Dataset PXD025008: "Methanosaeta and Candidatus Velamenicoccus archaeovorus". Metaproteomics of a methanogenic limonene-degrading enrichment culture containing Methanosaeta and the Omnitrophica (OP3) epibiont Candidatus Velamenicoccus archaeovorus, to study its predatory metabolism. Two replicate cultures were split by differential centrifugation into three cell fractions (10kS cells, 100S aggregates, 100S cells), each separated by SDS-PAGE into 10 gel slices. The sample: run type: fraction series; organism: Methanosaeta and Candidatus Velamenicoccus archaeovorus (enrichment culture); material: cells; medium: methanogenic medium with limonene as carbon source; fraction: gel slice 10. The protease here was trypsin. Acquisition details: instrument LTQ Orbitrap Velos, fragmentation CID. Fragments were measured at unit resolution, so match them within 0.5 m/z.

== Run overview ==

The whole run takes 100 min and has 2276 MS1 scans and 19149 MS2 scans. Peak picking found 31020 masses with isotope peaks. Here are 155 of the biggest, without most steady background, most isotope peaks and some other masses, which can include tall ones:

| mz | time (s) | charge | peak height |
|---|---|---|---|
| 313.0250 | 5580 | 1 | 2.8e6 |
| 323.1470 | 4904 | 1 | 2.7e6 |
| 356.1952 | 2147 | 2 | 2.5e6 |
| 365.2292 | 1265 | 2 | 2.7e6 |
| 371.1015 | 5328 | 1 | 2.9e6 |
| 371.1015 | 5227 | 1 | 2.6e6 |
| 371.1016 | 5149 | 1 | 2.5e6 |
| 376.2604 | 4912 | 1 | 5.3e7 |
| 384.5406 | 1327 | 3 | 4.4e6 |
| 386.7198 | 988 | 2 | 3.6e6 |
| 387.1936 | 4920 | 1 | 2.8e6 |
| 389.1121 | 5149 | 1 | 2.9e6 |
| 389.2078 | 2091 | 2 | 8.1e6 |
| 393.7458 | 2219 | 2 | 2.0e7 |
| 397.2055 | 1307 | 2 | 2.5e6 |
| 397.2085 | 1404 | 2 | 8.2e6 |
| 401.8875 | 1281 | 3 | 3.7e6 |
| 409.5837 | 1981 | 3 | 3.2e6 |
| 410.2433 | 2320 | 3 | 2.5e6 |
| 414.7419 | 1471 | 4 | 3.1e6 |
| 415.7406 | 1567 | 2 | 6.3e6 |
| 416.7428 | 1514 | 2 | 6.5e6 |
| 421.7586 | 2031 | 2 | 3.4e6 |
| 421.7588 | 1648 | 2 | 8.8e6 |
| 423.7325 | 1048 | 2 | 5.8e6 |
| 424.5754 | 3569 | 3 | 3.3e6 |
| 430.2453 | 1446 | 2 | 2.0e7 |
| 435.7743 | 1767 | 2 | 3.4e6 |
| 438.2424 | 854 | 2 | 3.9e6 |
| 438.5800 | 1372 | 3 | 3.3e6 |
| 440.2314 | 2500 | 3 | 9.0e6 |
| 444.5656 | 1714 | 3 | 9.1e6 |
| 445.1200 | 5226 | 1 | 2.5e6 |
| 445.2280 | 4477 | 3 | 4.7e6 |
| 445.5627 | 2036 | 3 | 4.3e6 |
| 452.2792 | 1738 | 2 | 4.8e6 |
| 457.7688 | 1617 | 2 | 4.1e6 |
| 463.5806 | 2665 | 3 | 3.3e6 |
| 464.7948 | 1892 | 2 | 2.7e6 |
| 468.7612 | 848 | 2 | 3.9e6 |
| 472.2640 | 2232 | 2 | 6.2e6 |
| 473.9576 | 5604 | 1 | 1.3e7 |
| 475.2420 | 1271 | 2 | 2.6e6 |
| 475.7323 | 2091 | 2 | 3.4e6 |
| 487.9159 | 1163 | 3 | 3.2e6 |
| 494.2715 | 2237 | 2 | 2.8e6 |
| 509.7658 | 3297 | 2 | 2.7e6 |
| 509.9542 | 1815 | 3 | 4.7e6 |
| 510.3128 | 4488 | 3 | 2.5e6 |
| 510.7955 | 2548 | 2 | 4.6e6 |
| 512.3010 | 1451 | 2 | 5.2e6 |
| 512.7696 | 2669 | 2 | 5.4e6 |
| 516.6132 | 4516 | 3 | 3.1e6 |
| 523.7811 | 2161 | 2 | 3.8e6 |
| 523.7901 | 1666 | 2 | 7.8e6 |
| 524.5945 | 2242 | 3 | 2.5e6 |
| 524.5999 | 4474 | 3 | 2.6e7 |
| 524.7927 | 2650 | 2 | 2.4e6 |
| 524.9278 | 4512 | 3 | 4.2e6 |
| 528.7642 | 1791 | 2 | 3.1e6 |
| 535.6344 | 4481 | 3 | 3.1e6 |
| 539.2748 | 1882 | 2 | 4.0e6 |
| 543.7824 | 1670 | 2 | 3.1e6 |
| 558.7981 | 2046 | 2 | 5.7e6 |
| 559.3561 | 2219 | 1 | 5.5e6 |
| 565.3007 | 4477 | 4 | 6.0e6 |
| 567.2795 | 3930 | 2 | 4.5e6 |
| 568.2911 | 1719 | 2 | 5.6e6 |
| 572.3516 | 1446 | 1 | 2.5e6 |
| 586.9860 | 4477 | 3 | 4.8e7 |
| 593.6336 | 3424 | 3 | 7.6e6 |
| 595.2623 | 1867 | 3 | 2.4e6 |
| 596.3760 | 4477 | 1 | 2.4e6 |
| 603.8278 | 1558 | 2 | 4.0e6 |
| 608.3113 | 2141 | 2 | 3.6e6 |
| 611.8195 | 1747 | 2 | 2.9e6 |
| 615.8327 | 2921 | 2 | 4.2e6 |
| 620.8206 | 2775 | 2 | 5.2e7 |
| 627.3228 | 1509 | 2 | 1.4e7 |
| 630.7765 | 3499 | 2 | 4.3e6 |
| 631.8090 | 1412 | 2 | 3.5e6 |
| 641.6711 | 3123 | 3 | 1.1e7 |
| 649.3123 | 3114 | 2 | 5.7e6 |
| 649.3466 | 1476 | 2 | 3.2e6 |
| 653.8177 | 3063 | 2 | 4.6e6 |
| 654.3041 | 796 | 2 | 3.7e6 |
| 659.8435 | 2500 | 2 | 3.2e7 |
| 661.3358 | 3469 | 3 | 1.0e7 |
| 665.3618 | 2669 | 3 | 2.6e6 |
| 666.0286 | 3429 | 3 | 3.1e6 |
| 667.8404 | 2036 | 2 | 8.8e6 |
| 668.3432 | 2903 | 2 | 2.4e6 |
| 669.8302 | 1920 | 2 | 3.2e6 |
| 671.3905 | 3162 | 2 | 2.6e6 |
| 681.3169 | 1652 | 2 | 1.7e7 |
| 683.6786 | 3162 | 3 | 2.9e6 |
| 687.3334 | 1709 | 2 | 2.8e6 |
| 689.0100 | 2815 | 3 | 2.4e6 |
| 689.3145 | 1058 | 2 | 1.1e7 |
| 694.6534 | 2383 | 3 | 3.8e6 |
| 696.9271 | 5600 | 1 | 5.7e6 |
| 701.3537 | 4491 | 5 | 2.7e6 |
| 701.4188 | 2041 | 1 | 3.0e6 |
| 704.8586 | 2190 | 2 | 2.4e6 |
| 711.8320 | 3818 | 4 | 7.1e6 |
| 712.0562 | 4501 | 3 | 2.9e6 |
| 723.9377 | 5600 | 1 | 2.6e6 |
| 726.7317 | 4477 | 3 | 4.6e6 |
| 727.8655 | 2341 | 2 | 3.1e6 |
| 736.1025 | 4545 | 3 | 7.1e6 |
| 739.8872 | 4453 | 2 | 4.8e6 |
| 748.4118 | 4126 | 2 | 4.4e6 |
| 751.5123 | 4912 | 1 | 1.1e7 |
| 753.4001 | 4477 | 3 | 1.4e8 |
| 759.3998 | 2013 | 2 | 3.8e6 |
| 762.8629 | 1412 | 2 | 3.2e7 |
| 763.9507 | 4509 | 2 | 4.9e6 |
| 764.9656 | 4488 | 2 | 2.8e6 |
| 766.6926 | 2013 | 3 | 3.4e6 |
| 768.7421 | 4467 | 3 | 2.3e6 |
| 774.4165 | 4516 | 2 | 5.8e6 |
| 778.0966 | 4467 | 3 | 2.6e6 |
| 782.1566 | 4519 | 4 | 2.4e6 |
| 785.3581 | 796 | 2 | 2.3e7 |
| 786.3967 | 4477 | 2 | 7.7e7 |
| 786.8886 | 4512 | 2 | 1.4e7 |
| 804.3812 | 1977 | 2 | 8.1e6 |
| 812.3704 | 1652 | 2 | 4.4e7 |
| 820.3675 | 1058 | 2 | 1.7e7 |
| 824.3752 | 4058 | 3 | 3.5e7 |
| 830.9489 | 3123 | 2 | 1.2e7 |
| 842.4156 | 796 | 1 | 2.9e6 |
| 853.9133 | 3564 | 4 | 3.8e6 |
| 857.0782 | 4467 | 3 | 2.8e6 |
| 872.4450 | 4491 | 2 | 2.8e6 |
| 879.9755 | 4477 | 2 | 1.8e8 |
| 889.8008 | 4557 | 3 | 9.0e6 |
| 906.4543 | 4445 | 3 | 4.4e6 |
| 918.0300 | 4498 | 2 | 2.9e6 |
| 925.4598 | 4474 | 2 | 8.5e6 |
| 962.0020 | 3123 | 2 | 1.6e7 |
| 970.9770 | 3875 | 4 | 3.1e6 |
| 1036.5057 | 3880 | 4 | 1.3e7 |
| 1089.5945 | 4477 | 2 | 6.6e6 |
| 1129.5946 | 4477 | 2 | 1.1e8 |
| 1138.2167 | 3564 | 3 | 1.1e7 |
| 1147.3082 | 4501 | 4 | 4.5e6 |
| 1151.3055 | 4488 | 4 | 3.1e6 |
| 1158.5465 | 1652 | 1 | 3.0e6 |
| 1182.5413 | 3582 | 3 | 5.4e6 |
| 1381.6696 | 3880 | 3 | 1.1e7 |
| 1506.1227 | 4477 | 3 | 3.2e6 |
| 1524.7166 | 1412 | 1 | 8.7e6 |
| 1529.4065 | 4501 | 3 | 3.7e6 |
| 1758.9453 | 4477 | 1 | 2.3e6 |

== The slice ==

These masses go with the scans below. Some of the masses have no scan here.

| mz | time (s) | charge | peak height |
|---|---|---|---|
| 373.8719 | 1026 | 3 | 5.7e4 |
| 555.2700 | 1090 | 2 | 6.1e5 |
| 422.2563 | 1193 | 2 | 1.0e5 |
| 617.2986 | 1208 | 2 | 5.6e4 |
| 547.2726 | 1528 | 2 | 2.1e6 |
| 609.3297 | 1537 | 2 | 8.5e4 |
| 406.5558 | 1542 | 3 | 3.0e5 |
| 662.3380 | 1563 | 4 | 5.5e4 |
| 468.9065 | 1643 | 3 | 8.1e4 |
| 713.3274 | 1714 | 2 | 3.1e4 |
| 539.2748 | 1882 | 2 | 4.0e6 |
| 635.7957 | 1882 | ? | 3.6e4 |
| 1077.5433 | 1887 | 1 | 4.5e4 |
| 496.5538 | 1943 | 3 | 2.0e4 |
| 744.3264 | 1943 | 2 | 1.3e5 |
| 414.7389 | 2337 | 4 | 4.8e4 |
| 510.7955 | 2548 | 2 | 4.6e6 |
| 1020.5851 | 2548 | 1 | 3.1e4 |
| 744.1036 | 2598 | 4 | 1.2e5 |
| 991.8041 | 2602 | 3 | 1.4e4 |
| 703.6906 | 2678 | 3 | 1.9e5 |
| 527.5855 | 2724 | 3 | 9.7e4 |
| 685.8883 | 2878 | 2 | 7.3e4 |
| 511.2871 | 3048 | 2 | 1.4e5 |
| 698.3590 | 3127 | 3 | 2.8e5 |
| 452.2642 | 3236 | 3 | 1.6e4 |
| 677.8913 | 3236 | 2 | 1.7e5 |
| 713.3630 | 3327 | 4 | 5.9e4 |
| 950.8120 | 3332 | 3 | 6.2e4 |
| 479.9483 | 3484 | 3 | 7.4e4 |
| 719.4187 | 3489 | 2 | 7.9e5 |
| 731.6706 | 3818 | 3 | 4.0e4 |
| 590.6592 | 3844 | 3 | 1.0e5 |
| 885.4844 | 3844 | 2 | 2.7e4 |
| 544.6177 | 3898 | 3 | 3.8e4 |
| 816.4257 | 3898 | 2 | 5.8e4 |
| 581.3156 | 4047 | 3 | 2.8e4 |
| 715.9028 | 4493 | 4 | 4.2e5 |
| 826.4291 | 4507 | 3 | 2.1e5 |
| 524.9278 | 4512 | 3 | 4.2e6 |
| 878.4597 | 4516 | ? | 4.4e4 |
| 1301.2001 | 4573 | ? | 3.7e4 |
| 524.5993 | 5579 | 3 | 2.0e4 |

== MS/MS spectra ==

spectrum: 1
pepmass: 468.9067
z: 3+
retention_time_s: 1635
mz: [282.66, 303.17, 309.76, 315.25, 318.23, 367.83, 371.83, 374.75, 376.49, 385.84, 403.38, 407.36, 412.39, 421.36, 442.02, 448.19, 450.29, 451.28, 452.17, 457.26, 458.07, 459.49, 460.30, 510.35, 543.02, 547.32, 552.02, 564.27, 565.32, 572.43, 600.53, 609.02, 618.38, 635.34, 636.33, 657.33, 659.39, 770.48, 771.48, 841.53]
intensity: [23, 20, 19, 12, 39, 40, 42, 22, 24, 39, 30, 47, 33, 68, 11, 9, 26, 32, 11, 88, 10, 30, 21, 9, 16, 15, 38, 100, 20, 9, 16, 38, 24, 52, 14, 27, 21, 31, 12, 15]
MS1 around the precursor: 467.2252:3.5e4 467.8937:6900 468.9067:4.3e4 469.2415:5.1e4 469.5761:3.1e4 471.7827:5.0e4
Suggested sequence: STAHLFLANM(+15.99)QR - confident
Annotated peaks:
282.66 y4^2+
303.17 y2
318.23 y5^2+
374.75 y6^2+
385.84 b7^2+
412.39 b8-H2O^2+
421.36 b8^2+
448.19 y7^2+
450.29 y3
510.35 b5
543.02 b10-H2O^2+
552.02 b10^2+
564.27 y4
565.32 y4 iso1
609.02 y10^2+
635.34 y5
636.33 y5 iso1
657.33 b6
659.39 y11^2+
770.48 b7
771.48 b7 iso1
841.53 b8

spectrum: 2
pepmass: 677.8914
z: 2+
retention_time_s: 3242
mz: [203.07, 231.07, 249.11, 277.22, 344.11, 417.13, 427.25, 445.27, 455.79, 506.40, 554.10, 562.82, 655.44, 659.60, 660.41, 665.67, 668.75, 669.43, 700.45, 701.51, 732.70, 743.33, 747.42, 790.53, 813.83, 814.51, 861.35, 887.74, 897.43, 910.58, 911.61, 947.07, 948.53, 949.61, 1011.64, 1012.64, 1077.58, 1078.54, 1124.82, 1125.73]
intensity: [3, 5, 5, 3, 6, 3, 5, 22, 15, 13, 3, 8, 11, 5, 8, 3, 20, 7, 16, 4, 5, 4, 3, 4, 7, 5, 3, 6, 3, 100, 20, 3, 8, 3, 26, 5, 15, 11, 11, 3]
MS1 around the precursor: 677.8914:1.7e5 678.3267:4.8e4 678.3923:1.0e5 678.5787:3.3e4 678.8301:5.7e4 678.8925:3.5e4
Suggested sequence: MVITPIPDTVIR - fairly confident
Annotated peaks:
203.07 a2
231.07 b2
344.11 b3
427.25 b4-H2O
445.27 b4
455.79 y8^2+
506.40 y9^2+
562.82 y10^2+
655.44 b6
668.75 p-H2O^2+
700.45 y6
701.51 y6 iso1
910.58 y8
911.61 y8 iso1
1011.64 y9
1012.64 y9 iso1
1124.82 y10
1125.73 y10 iso1

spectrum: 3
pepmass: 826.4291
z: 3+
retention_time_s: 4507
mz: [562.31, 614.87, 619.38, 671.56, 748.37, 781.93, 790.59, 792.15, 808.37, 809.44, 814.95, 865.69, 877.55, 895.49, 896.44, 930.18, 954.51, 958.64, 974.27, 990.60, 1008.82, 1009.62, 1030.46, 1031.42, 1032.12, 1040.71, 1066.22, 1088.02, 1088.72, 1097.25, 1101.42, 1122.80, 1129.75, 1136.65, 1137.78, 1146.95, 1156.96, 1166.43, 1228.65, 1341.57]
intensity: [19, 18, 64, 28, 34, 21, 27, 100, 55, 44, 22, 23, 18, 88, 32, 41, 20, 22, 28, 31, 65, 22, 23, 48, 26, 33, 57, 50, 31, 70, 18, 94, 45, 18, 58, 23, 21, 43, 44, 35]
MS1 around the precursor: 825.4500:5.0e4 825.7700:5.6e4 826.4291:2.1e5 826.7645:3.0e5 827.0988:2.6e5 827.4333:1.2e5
Suggested sequence: GQVLDSSDDIVVIQIFEGTGGLSK - confident
Annotated peaks:
562.31 y6
614.87 b12^2+
619.38 y7
671.56 b13^2+
748.37 y8
792.15 b15^2+
865.69 b16^2+
877.55 y9-H2O
895.49 y9
896.44 y9 iso1
930.18 b17^2+
958.64 b18^2+
974.27 y19-H2O^2+
1008.82 y10 or b19^2+
1030.46 b10
1040.71 y20^2+
1066.22 b21^2+
1097.25 y21^2+
1122.80 b22^2+
1129.75 b11
1136.65 y11
1146.95 y22^2+
1166.43 b23^2+
1228.65 b12
1341.57 b13

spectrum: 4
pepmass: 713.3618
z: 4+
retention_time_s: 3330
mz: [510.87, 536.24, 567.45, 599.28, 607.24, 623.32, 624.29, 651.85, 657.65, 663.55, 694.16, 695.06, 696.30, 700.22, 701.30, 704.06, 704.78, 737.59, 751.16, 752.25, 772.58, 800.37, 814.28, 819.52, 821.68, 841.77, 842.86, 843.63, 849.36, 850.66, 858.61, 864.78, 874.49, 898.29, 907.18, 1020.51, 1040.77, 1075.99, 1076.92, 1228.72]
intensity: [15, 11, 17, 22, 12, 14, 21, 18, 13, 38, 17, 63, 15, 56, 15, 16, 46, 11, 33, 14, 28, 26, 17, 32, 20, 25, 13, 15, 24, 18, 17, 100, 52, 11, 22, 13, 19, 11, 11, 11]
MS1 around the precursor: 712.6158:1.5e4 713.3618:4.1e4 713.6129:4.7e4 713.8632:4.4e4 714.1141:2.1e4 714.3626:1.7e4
Suggested sequence: LQEQLSESIKPTMITIGTEQSTEMR - fairly confident
Annotated peaks:
536.24 y4
623.32 y5
751.16 y6
752.25 y6 iso1
800.37 b14^2+ or a7
850.66 b15^2+
907.18 b16^2+
1020.51 y9-H2O
1076.92 y19^2+

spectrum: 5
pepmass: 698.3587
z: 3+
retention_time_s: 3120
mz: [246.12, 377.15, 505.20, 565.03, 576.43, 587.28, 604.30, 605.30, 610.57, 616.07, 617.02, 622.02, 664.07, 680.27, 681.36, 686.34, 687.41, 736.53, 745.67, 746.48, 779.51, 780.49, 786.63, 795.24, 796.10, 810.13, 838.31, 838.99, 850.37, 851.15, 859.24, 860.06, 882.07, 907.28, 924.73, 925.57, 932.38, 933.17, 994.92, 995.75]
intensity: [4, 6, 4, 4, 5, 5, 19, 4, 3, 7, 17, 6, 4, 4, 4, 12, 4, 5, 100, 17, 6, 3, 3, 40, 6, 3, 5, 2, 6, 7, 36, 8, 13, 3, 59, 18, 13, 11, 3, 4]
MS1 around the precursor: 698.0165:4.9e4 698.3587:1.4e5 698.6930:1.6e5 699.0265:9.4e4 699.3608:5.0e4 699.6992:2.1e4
Suggested sequence: NMMQVPLQGTTIPHDVVGR - fairly confident
Annotated peaks:
246.12 b2
377.15 b3
505.20 b4
587.28 b5-NH3
604.30 b5
605.30 b5 iso1
617.02 y17^3+
745.67 y14^2+
779.51 y7
780.49 y7 iso1
795.24 y15^2+
859.24 y16^2+
882.07 b16^2+
924.73 y17^2+

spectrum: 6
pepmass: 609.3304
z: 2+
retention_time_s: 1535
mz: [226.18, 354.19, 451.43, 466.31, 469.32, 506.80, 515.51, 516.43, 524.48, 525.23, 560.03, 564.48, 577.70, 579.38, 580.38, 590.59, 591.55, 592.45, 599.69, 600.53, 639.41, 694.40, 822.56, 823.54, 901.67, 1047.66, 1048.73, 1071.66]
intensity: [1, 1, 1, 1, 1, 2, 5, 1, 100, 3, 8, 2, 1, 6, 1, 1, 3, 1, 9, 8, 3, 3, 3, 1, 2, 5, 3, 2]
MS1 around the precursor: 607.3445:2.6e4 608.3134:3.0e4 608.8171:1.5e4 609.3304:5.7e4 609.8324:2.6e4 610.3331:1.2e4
Suggested sequence: VAPQKDLGFDK - confident
Annotated peaks:
466.31 y4
515.51 y9-H2O^2+
524.48 b5 or y9^2+
560.03 y10^2+
579.38 y5
580.38 y5 iso1
639.41 b6
694.40 y6
822.56 y7
823.54 y7 iso1
1047.66 y9
1048.73 y9 iso1
1071.66 b10

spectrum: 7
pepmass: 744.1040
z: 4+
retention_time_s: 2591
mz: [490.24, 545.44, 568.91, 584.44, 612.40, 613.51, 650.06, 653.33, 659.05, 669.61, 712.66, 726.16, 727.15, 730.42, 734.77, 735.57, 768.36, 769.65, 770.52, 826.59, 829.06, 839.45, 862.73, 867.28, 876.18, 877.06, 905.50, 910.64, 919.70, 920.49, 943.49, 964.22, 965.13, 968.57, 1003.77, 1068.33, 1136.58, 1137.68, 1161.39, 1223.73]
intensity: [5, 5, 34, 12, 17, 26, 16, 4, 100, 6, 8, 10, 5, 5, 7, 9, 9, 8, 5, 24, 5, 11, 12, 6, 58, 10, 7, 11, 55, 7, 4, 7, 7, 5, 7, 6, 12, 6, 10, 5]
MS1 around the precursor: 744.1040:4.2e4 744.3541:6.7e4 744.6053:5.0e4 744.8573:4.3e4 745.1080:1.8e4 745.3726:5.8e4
Suggested sequence: LRDEDTKEESAYTLVSPAEADYTQNK - confident
Annotated peaks:
490.24 y4
568.91 y10^2+
584.44 b15^3+
612.40 b5-NH3 or y11^2+
613.51 b16^3+
653.33 y5
730.42 b6
768.36 y6
826.59 b14^2+
839.45 y7
862.73 b23^3+
876.18 b15^2+
910.64 b16-H2O^2+
919.70 b16^2+
968.57 y8
1003.77 b18^2+
1068.33 b19^2+
1136.58 y10
1137.68 y10 iso1
1161.39 b21^2+
1223.73 y11

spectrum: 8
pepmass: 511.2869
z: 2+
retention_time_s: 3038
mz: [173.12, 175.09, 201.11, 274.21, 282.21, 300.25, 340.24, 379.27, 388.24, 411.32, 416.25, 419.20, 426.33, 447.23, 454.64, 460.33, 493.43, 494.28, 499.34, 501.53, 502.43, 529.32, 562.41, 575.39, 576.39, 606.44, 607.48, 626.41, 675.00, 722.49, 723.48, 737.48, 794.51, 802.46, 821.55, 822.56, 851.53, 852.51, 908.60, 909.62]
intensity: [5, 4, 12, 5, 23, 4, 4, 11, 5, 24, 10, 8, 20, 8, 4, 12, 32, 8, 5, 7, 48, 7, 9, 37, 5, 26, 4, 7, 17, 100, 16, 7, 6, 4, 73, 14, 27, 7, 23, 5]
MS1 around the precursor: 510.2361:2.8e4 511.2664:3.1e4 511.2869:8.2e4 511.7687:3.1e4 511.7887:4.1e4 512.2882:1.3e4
Suggested sequence: ISVFN(+0.98)SVVR - confident
Annotated peaks:
173.12 a2
175.09 y1
201.11 b2
274.21 y2
282.21 b3-H2O
300.25 b3
411.32 y7^2+
447.23 b4
460.33 y4
502.43 p-H2O^2+
562.41 b5
575.39 y5
576.39 y5 iso1
722.49 y6
723.48 y6 iso1
821.55 y7
822.56 y7 iso1
908.60 y8
909.62 y8 iso1

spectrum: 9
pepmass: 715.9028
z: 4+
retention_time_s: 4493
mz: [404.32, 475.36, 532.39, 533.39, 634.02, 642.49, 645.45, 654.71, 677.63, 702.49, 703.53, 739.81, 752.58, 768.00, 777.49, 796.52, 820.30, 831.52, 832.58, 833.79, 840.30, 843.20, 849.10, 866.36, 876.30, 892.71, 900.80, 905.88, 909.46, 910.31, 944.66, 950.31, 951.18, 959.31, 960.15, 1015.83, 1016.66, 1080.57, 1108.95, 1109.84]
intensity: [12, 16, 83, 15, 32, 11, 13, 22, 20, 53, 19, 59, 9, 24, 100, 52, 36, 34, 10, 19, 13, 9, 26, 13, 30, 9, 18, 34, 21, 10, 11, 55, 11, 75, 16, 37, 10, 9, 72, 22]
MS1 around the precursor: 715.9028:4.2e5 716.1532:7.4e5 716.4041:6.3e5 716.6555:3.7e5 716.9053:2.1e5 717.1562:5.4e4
Suggested sequence: VSGVTPPRPLTHDLLFSVIEGLGASVAK - fairly confident
Annotated peaks:
404.32 y4
475.36 y5
532.39 y6
533.39 y6 iso1
645.45 y7
677.63 b19^3+
702.49 y8
703.53 y8 iso1
739.81 b21^3+
752.58 y15^2+
777.49 b22^3+ or b8-NH3
796.52 b23^3+
831.52 y9
832.58 y9 iso1
840.30 y24^3+
849.10 b25^3+
866.36 b16^2+
900.80 b17-H2O^2+
905.88 b27^3+
909.46 b17^2+
944.66 y10
950.31 b18-H2O^2+
959.31 b18^2+
1015.83 b19^2+
1080.57 b20^2+
1108.95 b21^2+

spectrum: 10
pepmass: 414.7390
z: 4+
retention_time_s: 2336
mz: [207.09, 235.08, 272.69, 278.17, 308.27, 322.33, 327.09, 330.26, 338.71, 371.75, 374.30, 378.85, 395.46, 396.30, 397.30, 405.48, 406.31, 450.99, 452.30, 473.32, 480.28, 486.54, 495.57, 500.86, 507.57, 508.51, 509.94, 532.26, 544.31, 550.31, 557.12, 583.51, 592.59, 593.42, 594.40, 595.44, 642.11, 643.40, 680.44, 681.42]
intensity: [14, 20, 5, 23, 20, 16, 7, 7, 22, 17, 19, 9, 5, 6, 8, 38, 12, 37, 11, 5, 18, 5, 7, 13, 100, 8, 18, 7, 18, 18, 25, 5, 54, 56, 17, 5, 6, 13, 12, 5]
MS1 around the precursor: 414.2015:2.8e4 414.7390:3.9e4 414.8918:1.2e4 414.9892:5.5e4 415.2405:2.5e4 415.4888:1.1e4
Suggested sequence: GDKGGEVIDKIAVGGIK - confident
Annotated peaks:
322.33 b7^2+
330.26 a4
338.71 y10^3+
371.75 b11^3+ or y11^3+
374.30 y4
378.85 b8^2+
397.30 b5-H2O
450.99 y9^2+
473.32 y5
495.57 y15^3+
507.57 y10^2+
544.31 y6 or b6
557.12 y11^2+ or b11^2+
583.51 b12-H2O^2+
592.59 b12^2+
642.11 b13^2+
643.40 b7

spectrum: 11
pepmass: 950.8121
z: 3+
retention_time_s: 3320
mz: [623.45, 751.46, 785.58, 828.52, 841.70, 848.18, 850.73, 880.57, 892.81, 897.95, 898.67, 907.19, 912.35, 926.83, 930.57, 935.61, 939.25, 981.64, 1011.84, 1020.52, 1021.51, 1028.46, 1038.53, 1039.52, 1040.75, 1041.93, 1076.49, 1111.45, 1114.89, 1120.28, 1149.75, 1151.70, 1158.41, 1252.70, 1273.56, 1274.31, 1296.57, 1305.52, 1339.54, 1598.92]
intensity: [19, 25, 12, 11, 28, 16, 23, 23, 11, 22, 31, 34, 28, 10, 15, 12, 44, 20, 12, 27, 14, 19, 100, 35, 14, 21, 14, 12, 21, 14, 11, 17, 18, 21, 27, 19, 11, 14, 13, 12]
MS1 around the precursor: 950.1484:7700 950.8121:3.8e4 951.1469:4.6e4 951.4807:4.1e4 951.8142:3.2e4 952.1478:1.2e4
The same neutral mass as scan 4, at another charge and at about the same time. The peaks in common include that scan's b15^2+, b16^2+, y5 and y6.
Suggested sequence: LQEQLSESIKPTMITIGTEQSTEMR - confident
Annotated peaks:
623.45 y5
751.46 y6
828.52 b7
841.70 b15-H2O^2+
848.18 y15^2+
850.73 b15^2+
880.57 y7
907.19 b16^2+
912.35 y16^2+
926.83 b17-H2O^2+
935.61 b17^2+
981.64 y8
1020.52 y9-H2O
1038.53 y9
1039.52 y9 iso1
1114.89 b20^2+
1120.28 y20^2+
1151.70 y10
1158.41 b21^2+
1252.70 y11
1273.56 b23^2+
1305.52 y23^2+
1598.92 b14

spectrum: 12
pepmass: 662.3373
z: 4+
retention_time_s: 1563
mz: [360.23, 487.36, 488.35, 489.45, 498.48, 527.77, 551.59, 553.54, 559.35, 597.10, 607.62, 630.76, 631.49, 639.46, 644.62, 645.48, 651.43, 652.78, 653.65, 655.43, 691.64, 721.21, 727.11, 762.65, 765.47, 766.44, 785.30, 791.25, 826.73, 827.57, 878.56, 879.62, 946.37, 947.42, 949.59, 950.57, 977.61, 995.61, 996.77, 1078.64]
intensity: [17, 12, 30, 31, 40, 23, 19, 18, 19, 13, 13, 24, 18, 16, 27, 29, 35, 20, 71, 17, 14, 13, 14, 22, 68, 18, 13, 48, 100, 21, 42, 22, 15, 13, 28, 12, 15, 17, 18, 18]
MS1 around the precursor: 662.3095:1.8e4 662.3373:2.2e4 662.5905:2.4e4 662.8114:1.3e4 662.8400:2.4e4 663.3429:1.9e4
Suggested sequence: EKAAEKPAEEGAVAAAGAPAATPAPDQK - fairly confident
Annotated peaks:
487.36 y4
498.48 y10^2+
527.77 b17^3+
551.59 b18^3+
607.62 b20^3+
655.43 y6
691.64 b14^2+
727.11 b15^2+
762.65 b16^2+
791.25 b17^2+
826.73 b18^2+
946.37 b21^2+
995.61 y10 or y22^2+
996.77 b22^2+

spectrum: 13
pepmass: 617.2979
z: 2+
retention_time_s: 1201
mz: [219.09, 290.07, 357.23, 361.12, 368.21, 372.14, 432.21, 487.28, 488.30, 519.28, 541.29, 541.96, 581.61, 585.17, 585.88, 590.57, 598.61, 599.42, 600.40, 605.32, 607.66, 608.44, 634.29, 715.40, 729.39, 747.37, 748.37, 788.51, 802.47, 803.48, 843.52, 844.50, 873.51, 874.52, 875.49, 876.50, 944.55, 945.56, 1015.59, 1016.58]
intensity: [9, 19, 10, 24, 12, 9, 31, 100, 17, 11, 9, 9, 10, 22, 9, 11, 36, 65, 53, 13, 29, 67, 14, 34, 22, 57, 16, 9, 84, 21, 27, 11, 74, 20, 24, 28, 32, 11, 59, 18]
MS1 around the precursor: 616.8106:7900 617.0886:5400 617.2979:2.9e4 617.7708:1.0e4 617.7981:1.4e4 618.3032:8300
Suggested sequence: AM(+15.99)AAASDLPNTR - confident
Annotated peaks:
219.09 b2
290.07 b3
361.12 b4
372.14 y3-H2O
432.21 b5
487.28 y4
488.30 y4 iso1
519.28 b6
600.40 y5
608.44 p-H2O^2+
634.29 b7
715.40 y6
729.39 b8-H2O
747.37 b8
748.37 b8 iso1
802.47 y7
803.48 y7 iso1
873.51 y8
874.52 y8 iso1
944.55 y9
945.56 y9 iso1
1015.59 y10
1016.58 y10 iso1

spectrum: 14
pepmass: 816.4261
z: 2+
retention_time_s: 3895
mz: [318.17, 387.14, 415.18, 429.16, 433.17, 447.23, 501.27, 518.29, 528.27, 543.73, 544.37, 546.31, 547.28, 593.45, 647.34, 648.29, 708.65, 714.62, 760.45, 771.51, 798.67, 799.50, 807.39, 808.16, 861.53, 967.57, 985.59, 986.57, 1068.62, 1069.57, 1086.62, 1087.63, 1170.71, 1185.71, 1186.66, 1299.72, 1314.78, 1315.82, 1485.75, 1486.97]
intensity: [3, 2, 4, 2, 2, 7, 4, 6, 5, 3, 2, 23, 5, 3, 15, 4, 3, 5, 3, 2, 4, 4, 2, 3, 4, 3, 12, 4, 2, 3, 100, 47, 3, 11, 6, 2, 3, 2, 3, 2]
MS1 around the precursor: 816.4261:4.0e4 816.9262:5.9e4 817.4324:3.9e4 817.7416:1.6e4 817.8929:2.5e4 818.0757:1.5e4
Suggested sequence: GFLEVPQTIGQEWK - confident
Annotated peaks:
318.17 b3
429.16 b4-H2O
447.23 b4
518.29 a5
528.27 b5-H2O
546.31 b5
547.28 b5 iso1
593.45 y10^2+
647.34 y5
648.29 y5 iso1
714.62 y12^2+
760.45 y6
771.51 b7
807.39 p-H2O^2+
861.53 y7
967.57 b9-H2O
985.59 b9
986.57 b9 iso1
1068.62 y9-H2O
1069.57 y9-NH3
1086.62 y9
1087.63 y9 iso1
1170.71 b11
1185.71 y10
1186.66 y10 iso1
1299.72 b12
1314.78 y11
1315.82 y11 iso1
1485.75 b13

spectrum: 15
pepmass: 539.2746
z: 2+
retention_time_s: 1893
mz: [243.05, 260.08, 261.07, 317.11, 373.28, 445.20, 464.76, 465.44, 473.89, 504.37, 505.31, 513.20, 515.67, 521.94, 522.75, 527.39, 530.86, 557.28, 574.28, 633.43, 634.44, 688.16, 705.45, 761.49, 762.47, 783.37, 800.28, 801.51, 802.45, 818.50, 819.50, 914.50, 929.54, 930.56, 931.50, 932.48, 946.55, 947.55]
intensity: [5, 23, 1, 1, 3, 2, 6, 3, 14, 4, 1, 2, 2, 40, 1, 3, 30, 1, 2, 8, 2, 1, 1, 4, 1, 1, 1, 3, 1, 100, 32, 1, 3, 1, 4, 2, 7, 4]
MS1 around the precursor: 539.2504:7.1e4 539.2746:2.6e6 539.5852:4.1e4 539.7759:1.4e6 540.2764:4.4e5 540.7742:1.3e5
Suggested sequence: MQGQEMILK - confident
Annotated peaks:
243.05 b2-NH3
260.08 b2
373.28 y3
445.20 b4
464.76 y8-H2O^2+
473.89 y8^2+
504.37 y4
505.31 y4 iso1
574.28 b5
633.43 y5
634.44 y5 iso1
761.49 y6
762.47 y6 iso1
818.50 y7
819.50 y7 iso1
929.54 y8-NH3
930.56 y8-NH3 iso1
931.50 b8
932.48 b8 iso1
946.55 y8
947.55 y8 iso1

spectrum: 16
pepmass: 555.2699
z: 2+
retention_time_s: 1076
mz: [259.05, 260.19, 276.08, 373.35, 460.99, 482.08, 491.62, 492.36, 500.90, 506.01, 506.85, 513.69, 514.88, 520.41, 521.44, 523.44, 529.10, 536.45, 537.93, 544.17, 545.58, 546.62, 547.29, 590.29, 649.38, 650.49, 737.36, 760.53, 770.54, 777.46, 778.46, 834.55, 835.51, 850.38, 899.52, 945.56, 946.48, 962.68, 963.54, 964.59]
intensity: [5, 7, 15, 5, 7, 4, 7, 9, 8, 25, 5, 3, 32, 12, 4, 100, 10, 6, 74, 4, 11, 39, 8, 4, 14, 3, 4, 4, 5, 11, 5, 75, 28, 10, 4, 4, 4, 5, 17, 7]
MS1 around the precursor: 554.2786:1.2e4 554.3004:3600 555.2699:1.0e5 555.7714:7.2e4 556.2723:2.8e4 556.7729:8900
Suggested sequence: M(+15.99)QGQEM(+15.99)ILK - confident
Annotated peaks:
259.05 b2-NH3
260.19 y2
276.08 b2
373.35 y3
520.41 y4
521.44 y4 iso1
546.62 p-H2O^2+
590.29 b5
649.38 y5
650.49 y5 iso1
737.36 b6
760.53 y6-NH3
777.46 y6
778.46 y6 iso1
834.55 y7
835.51 y7 iso1
850.38 b7
962.68 y8
963.54 b8
964.59 b8 iso1

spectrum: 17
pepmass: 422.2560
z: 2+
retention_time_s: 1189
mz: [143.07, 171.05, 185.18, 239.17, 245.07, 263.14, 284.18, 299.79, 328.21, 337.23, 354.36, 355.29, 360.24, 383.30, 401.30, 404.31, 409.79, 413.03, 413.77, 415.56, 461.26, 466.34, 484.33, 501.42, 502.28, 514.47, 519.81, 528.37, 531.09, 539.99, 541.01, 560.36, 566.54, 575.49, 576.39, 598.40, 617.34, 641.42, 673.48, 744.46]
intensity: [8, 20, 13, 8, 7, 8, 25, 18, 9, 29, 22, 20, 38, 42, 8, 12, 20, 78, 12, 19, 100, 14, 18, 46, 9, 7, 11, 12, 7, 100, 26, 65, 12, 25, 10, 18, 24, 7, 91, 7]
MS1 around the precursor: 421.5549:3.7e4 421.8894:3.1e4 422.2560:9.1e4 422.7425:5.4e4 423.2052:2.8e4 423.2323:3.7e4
Suggested sequence: VALVTGGAR - confident
Annotated peaks:
143.07 a2
171.05 b2
284.18 b3
337.23 y7^2+
360.24 y4
383.30 b4
413.03 p-H2O^2+
461.26 y5
466.34 b5-H2O
484.33 b5
560.36 y6
598.40 b7
641.42 a8
673.48 y7
744.46 y8

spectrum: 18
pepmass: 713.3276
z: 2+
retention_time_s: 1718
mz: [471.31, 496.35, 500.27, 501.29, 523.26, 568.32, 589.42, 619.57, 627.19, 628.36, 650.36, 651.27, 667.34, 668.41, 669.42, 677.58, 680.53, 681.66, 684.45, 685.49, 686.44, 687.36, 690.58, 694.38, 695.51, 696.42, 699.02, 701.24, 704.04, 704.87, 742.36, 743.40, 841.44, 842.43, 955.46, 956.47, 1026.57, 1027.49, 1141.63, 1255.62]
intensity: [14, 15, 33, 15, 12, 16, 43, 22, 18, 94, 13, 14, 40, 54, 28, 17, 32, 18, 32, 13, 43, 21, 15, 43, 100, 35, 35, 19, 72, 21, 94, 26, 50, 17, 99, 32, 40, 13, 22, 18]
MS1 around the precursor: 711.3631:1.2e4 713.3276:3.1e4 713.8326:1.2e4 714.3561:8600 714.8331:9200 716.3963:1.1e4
Suggested sequence: none found

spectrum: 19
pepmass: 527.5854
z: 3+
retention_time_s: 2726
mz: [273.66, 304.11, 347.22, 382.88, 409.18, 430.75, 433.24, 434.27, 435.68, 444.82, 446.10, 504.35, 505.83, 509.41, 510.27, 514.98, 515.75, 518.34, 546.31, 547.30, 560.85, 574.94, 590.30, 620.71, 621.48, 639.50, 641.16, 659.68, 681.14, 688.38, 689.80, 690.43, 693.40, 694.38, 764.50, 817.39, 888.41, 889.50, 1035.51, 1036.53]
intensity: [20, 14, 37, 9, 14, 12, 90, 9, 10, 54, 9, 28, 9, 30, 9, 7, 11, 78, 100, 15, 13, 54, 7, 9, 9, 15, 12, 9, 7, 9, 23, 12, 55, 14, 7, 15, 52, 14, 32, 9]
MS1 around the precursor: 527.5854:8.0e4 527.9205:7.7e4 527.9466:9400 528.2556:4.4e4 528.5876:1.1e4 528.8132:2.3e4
Suggested sequence: SDDKIEEAFIEER - confident
Annotated peaks:
273.66 y4^2+
304.11 y2
347.22 y5^2+
382.88 y6^2+
409.18 b7^2+
433.24 y3
434.27 y3 iso1
435.68 b8-H2O^2+
444.82 b8^2+
446.10 b4
509.41 b9-H2O^2+
518.34 b9^2+
546.31 y4
547.30 y4 iso1
574.94 b10^2+
639.50 b11^2+
681.14 y11-H2O^2+
688.38 b6
689.80 y11^2+
693.40 y5
694.38 y5 iso1
764.50 y6
817.39 b7
888.41 b8
889.50 b8 iso1
1035.51 b9
1036.53 b9 iso1

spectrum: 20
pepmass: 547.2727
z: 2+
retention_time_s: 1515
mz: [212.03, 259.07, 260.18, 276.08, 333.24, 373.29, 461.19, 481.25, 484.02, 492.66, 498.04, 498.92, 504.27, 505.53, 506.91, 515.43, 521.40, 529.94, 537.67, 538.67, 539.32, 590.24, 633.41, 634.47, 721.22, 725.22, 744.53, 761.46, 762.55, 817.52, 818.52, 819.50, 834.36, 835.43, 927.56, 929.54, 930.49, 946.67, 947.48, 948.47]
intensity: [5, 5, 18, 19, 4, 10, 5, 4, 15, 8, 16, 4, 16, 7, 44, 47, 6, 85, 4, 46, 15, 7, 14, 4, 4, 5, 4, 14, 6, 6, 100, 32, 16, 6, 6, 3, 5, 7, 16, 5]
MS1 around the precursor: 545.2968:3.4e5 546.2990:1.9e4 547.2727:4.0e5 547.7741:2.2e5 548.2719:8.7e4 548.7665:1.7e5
Compared with scan 16, this peptide measures about 15.99 Da lighter. The peaks in common include that scan's b2, b5, y2 and y3. Moved by the same mass: scan 16's b6 to 721.22, b7 to 834.36, b8 to 947.48, y4 to 504.27, y5 to 633.41.
Suggested sequence: M(+15.99)QGQEMILK - confident
Annotated peaks:
259.07 b2-NH3
260.18 y2
276.08 b2
333.24 b3
373.29 y3
461.19 b4
504.27 y4
538.67 p-H2O^2+
590.24 b5
633.41 y5
634.47 y5 iso1
721.22 b6
761.46 y6
762.55 y6 iso1
818.52 y7
819.50 y7 iso1
834.36 b7
835.43 b7 iso1
930.49 b8-NH3
946.67 y8
947.48 b8
948.47 b8 iso1

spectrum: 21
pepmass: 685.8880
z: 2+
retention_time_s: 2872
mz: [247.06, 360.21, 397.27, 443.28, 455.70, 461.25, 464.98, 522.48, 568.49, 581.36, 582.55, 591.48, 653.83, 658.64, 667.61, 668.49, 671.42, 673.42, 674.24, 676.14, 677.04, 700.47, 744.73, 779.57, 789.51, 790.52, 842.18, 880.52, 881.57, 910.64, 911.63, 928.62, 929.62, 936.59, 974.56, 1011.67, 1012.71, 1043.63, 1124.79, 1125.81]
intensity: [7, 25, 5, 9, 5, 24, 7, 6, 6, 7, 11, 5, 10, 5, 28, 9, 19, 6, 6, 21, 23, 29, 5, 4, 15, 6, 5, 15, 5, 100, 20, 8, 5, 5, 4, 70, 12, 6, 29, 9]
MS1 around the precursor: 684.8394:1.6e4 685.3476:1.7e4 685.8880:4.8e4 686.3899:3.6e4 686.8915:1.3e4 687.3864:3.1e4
Compared with scan 2, this peptide measures about 15.99 Da heavier. Shared peaks include that scan's y6, y8, y9 and y10. Moved by the same mass: that scan's b2 to 247.06, b3 to 360.21, b4 to 461.25, b6 to 671.42.
Suggested sequence: M(+15.99)VITPIPDTVIR - fairly confident
Annotated peaks:
247.06 b2
360.21 b3
443.28 b4-H2O
461.25 b4
671.42 b6
677.04 p-H2O^2+
700.47 y6
910.64 y8
911.63 y8 iso1
1011.67 y9
1012.71 y9 iso1
1124.79 y10
1125.81 y10 iso1

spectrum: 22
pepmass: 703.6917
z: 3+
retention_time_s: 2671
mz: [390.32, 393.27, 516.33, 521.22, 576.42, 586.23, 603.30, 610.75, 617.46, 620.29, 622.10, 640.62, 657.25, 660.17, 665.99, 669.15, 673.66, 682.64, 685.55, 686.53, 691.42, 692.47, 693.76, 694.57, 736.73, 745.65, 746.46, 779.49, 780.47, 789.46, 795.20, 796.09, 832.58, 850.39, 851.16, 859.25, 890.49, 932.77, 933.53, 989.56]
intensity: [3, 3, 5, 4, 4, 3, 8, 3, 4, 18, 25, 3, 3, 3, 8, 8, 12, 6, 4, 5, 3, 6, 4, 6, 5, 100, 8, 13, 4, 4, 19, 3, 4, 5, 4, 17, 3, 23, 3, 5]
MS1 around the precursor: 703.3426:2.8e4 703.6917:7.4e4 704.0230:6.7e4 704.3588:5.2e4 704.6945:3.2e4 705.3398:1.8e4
Against scan 5, this peptide measures about 16.00 Da heavier. The peaks in common include that scan's y7, y14^2+, y15^2+ and y16^2+. Moved by the same mass, divided by the ion's charge: that scan's b3 to 393.27, b4 to 521.22, b5 to 620.29, y17^2+ to 932.77, y17^3+ to 622.10.
Suggested sequence: NMM(+15.99)QVPLQGTTIPHDVVGR - leaning / NM(+15.99)MQVPLQGTTIPHDVVGR - doubtful
The fragments leave the site open.
Annotated peaks (first sequence):
393.27 b3
521.22 b4
576.42 y11^2+
603.30 b5-NH3
620.29 b5
622.10 y17^3+
640.62 y12^2+
745.65 y14^2+
779.49 y7
780.47 y7 iso1
795.20 y15^2+
859.25 y16^2+
932.77 y17^2+

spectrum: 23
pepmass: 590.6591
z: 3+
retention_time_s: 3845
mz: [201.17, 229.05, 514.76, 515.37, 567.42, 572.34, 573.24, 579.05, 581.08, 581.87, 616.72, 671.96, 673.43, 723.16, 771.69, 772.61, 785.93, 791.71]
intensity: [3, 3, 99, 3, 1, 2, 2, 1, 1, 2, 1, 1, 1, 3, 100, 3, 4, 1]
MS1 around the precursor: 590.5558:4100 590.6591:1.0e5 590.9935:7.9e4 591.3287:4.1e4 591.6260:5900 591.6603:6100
Suggested sequence: DIPVIVVSALDTEKDR - fairly confident
Annotated peaks:
201.17 a2
229.05 b2
514.76 y14^3+
723.16 y13^2+
771.69 y14^2+

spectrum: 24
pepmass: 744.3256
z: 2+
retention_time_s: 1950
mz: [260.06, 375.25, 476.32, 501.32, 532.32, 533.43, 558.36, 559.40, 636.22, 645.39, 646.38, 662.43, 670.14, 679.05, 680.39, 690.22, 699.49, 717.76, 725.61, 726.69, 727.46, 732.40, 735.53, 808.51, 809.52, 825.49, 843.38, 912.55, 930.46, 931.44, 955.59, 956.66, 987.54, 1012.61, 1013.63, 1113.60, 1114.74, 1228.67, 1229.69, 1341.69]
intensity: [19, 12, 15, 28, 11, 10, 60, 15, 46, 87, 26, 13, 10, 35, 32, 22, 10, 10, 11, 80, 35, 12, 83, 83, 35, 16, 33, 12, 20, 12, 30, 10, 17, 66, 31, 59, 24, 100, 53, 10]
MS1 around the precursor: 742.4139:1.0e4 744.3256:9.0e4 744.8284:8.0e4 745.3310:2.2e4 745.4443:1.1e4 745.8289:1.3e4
Suggested sequence: MQDTGFYSGPEQK - confident
Annotated peaks:
260.06 b2
375.25 b3
476.32 b4
501.32 y4
558.36 y5
559.40 y5 iso1
645.39 y6
646.38 y6 iso1
662.43 b6-H2O
679.05 y12^2+
680.39 b6
735.53 p-H2O^2+
808.51 y7
809.52 y7 iso1
825.49 b7-H2O
843.38 b7
912.55 b8-H2O
930.46 b8
931.44 b8 iso1
955.59 y8
956.66 y8 iso1
987.54 b9
1012.61 y9
1013.63 y9 iso1
1113.60 y10
1114.74 y10 iso1
1228.67 y11
1229.69 y11 iso1
1341.69 b12

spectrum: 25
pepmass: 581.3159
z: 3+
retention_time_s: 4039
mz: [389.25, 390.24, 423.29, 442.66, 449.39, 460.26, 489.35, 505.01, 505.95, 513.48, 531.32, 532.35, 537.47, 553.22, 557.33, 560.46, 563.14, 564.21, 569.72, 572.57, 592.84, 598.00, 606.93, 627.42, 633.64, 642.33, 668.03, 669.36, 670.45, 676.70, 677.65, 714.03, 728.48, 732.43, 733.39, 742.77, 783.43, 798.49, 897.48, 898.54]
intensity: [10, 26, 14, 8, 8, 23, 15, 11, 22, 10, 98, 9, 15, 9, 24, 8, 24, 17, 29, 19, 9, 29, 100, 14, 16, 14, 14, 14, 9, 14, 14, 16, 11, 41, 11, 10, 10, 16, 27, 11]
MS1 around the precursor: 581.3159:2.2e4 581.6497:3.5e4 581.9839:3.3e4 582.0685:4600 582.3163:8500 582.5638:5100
Suggested sequence: IIEELAEVLN(+0.98)GAVGASR - confident
Annotated peaks:
390.24 y4
423.29 y9^2+
449.39 b8^2+
489.35 y5
505.95 b9^2+
537.47 y11^2+
560.46 y6
627.42 b12^2+
668.03 b13-H2O^2+
669.36 b6
732.43 y8
733.39 y8 iso1
798.49 b7
897.48 b8
898.54 b8 iso1

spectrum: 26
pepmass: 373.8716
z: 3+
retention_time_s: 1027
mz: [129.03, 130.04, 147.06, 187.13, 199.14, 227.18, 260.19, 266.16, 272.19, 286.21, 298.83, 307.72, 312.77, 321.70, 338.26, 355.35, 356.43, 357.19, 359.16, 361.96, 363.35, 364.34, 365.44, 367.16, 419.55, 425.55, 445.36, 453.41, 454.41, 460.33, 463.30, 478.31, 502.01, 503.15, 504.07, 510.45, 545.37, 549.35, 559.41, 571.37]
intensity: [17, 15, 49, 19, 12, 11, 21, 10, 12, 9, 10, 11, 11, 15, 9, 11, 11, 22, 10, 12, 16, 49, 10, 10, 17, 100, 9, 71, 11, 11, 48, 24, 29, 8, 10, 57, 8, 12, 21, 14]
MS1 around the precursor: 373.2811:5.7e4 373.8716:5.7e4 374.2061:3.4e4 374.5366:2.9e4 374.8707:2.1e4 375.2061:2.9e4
Suggested sequence: LKDITADTSR - leaning
Annotated peaks:
286.21 b5^2+
321.70 b6^2+
357.19 b3
363.35 y3
460.33 y4-H2O
478.31 y4
504.07 y9^2+
549.35 y5
571.37 b5

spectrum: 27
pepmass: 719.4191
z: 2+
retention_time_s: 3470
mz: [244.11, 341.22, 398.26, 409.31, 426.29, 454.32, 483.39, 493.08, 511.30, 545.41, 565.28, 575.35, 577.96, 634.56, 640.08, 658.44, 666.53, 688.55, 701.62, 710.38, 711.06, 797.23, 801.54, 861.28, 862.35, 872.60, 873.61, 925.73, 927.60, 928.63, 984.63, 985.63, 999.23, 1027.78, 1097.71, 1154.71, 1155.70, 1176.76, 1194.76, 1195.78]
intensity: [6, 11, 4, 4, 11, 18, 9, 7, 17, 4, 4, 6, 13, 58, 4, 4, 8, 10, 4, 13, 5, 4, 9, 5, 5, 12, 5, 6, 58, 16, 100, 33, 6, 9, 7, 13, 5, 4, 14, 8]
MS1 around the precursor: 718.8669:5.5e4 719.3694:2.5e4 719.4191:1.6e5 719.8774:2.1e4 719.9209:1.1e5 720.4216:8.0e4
Suggested sequence: AVLGIGPGDLSTLPK - confident
Annotated peaks:
244.11 y2
341.22 b4
426.29 a5
454.32 b5
483.39 a6
493.08 y10^2+
511.30 b6
545.41 y5
577.96 y12^2+
634.56 y13^2+
658.44 y6
710.38 p-H2O^2+
927.60 y9
928.63 y9 iso1
984.63 y10
985.63 y10 iso1
1097.71 y11
1154.71 y12
1155.70 y12 iso1
1176.76 b13-H2O
1194.76 b13
1195.78 b13 iso1

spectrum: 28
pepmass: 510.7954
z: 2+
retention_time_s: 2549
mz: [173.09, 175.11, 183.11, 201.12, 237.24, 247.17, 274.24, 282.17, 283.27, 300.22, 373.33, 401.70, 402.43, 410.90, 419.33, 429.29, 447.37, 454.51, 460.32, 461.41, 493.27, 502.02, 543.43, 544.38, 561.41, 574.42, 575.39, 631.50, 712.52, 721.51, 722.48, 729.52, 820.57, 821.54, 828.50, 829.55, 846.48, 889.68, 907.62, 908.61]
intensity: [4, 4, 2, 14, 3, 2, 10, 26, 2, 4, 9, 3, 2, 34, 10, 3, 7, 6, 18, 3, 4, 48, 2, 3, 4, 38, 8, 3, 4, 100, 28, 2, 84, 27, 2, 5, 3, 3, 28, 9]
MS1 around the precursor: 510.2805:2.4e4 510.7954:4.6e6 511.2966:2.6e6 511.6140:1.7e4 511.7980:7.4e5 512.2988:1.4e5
Compared with scan 8, the neutral mass is about 0.98 Da lighter. The peaks in common include that scan's b2, b3, b4, y1, y2, y4 and y7^2+.
Suggested sequence: ISVFNSVVR - confident
Annotated peaks:
175.11 y1
183.11 b2-H2O
201.12 b2
274.24 y2
282.17 b3-H2O
300.22 b3
373.33 y3
410.90 y7^2+
419.33 a4
429.29 b4-H2O
447.37 b4
454.51 y8^2+
460.32 y4
461.41 y4 iso1
502.02 p-H2O^2+
543.43 b5-H2O
544.38 b5-NH3
561.41 b5
574.42 y5
575.39 y5 iso1
631.50 b6-NH3
721.51 y6
722.48 y6 iso1
729.52 b7-H2O
820.57 y7
821.54 y7 iso1
828.50 b8-H2O
829.55 b8-NH3
846.48 b8
889.68 y8-H2O
907.62 y8
908.61 y8 iso1

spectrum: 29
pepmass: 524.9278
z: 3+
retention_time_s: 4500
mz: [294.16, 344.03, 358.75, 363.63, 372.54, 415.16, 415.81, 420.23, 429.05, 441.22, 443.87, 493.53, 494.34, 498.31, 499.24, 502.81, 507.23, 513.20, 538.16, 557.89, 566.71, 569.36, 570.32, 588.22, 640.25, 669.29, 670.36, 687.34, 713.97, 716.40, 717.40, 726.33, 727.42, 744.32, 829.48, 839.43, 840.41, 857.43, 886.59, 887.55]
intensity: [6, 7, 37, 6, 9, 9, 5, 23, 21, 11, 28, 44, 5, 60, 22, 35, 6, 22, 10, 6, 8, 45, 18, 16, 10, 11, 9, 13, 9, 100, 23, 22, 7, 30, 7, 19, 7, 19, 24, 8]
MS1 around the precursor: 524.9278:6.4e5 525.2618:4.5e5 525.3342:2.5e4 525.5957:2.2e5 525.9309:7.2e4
Suggested sequence: ESNN(+0.98)AAVGIFAGFFK - tentative / ESN(+0.98)NAAVGIFAGFFK - tentative
The fragments leave the site open.
Annotated peaks (first sequence):
294.16 y2
344.03 b7^2+
358.75 y6^2+
363.63 b8-H2O^2+
372.54 b8^2+
415.16 y7^2+
420.23 b9-H2O^2+
441.22 y3
443.87 y8^2+
493.53 y9^2+
498.31 y4
502.81 b10^2+
538.16 b11^2+
557.89 b12-H2O^2+
566.71 b12^2+
569.36 y5
570.32 y5 iso1
588.22 b6
640.25 b13^2+
669.29 b7-H2O
687.34 b7
713.97 b14^2+
716.40 y6
717.40 y6 iso1
726.33 b8-H2O
727.42 b8-H2O iso1
744.32 b8
829.48 y7
839.43 b9-H2O
857.43 b9
886.59 y8
887.55 y8 iso1

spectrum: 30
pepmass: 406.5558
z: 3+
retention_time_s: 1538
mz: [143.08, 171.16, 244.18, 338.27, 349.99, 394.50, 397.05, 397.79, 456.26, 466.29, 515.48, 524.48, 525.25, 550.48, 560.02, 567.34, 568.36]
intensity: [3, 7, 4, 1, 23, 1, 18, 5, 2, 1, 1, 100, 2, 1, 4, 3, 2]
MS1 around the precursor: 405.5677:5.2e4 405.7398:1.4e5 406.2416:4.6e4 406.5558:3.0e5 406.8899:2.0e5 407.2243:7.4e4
Suggested sequence: VAPQKDLGFDK - fairly confident
Annotated peaks:
143.08 a2
171.16 b2
244.18 y2-H2O
349.99 y9^3+
524.48 y9^2+ or b5
560.02 y10^2+

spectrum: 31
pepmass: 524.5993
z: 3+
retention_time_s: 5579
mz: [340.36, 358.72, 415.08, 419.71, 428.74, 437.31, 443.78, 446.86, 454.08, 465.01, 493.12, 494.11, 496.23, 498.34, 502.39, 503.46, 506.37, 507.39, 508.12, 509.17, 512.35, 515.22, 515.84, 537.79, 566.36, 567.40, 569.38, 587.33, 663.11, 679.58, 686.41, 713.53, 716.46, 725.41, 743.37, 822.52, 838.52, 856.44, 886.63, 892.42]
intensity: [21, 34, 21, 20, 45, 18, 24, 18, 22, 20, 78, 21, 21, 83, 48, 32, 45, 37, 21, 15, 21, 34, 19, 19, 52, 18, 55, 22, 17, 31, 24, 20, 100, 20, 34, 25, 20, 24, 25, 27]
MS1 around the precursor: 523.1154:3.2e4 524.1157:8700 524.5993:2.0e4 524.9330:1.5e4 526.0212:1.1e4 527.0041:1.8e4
Suggested sequence: ESNNAAVGIFAGFFK - confident
Annotated peaks:
358.72 y6^2+
428.74 b9^2+
443.78 y8^2+
493.12 y9^2+ or b10-H2O^2+
498.34 y4
502.39 b10^2+
537.79 b11^2+
566.36 b12^2+
569.38 y5
587.33 b6
686.41 b7
716.46 y6
725.41 b8-H2O
743.37 b8
838.52 b9-H2O
856.44 b9
886.63 y8

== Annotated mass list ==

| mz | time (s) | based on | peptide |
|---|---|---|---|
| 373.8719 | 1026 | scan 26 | LKDITADTSR (uncertain) |
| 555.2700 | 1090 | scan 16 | M(+15.99)QGQEM(+15.99)ILK |
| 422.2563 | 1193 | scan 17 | VALVTGGAR |
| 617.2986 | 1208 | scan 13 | AM(+15.99)AAASDLPNTR |
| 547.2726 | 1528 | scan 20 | M(+15.99)QGQEMILK |
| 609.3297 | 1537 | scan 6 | VAPQKDLGFDK |
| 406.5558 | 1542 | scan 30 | VAPQKDLGFDK |
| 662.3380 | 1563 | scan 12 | EKAAEKPAEEGAVAAAGAPAATPAPDQK |
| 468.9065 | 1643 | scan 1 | STAHLFLANM(+15.99)QR |
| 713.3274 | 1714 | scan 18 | unknown |
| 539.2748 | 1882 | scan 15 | MQGQEMILK |
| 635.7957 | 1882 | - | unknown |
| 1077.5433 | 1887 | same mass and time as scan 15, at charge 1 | MQGQEMILK |
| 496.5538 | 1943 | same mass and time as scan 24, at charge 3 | MQDTGFYSGPEQK |
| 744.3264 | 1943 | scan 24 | MQDTGFYSGPEQK |
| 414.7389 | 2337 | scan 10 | GDKGGEVIDKIAVGGIK |
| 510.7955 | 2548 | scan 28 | ISVFNSVVR |
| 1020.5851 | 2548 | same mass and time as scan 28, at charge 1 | ISVFNSVVR |
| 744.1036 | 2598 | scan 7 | LRDEDTKEESAYTLVSPAEADYTQNK |
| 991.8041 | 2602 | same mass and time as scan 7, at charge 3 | LRDEDTKEESAYTLVSPAEADYTQNK |
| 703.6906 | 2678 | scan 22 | NMM(+15.99)QVPLQGTTIPHDVVGR (site uncertain) |
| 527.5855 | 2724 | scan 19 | SDDKIEEAFIEER |
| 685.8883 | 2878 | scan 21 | M(+15.99)VITPIPDTVIR |
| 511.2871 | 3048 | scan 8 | ISVFN(+0.98)SVVR |
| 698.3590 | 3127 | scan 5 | NMMQVPLQGTTIPHDVVGR |
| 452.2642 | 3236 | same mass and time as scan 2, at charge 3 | MVITPIPDTVIR |
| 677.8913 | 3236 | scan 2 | MVITPIPDTVIR |
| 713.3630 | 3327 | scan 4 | LQEQLSESIKPTMITIGTEQSTEMR |
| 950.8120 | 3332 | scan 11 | LQEQLSESIKPTMITIGTEQSTEMR |
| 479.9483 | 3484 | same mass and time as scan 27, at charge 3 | AVLGIGPGDLSTLPK |
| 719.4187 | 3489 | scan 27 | AVLGIGPGDLSTLPK |
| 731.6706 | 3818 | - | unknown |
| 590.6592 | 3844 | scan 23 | DIPVIVVSALDTEKDR |
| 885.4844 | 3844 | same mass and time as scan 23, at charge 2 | DIPVIVVSALDTEKDR |
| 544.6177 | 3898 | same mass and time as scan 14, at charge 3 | GFLEVPQTIGQEWK |
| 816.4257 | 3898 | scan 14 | GFLEVPQTIGQEWK |
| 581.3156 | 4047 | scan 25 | IIEELAEVLN(+0.98)GAVGASR |
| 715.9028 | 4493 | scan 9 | VSGVTPPRPLTHDLLFSVIEGLGASVAK |
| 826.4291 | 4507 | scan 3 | GQVLDSSDDIVVIQIFEGTGGLSK |
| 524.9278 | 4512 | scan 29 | ESNN(+0.98)AAVGIFAGFFK (site uncertain) |
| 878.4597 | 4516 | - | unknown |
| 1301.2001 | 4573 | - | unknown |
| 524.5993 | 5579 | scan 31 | ESNNAAVGIFAGFFK |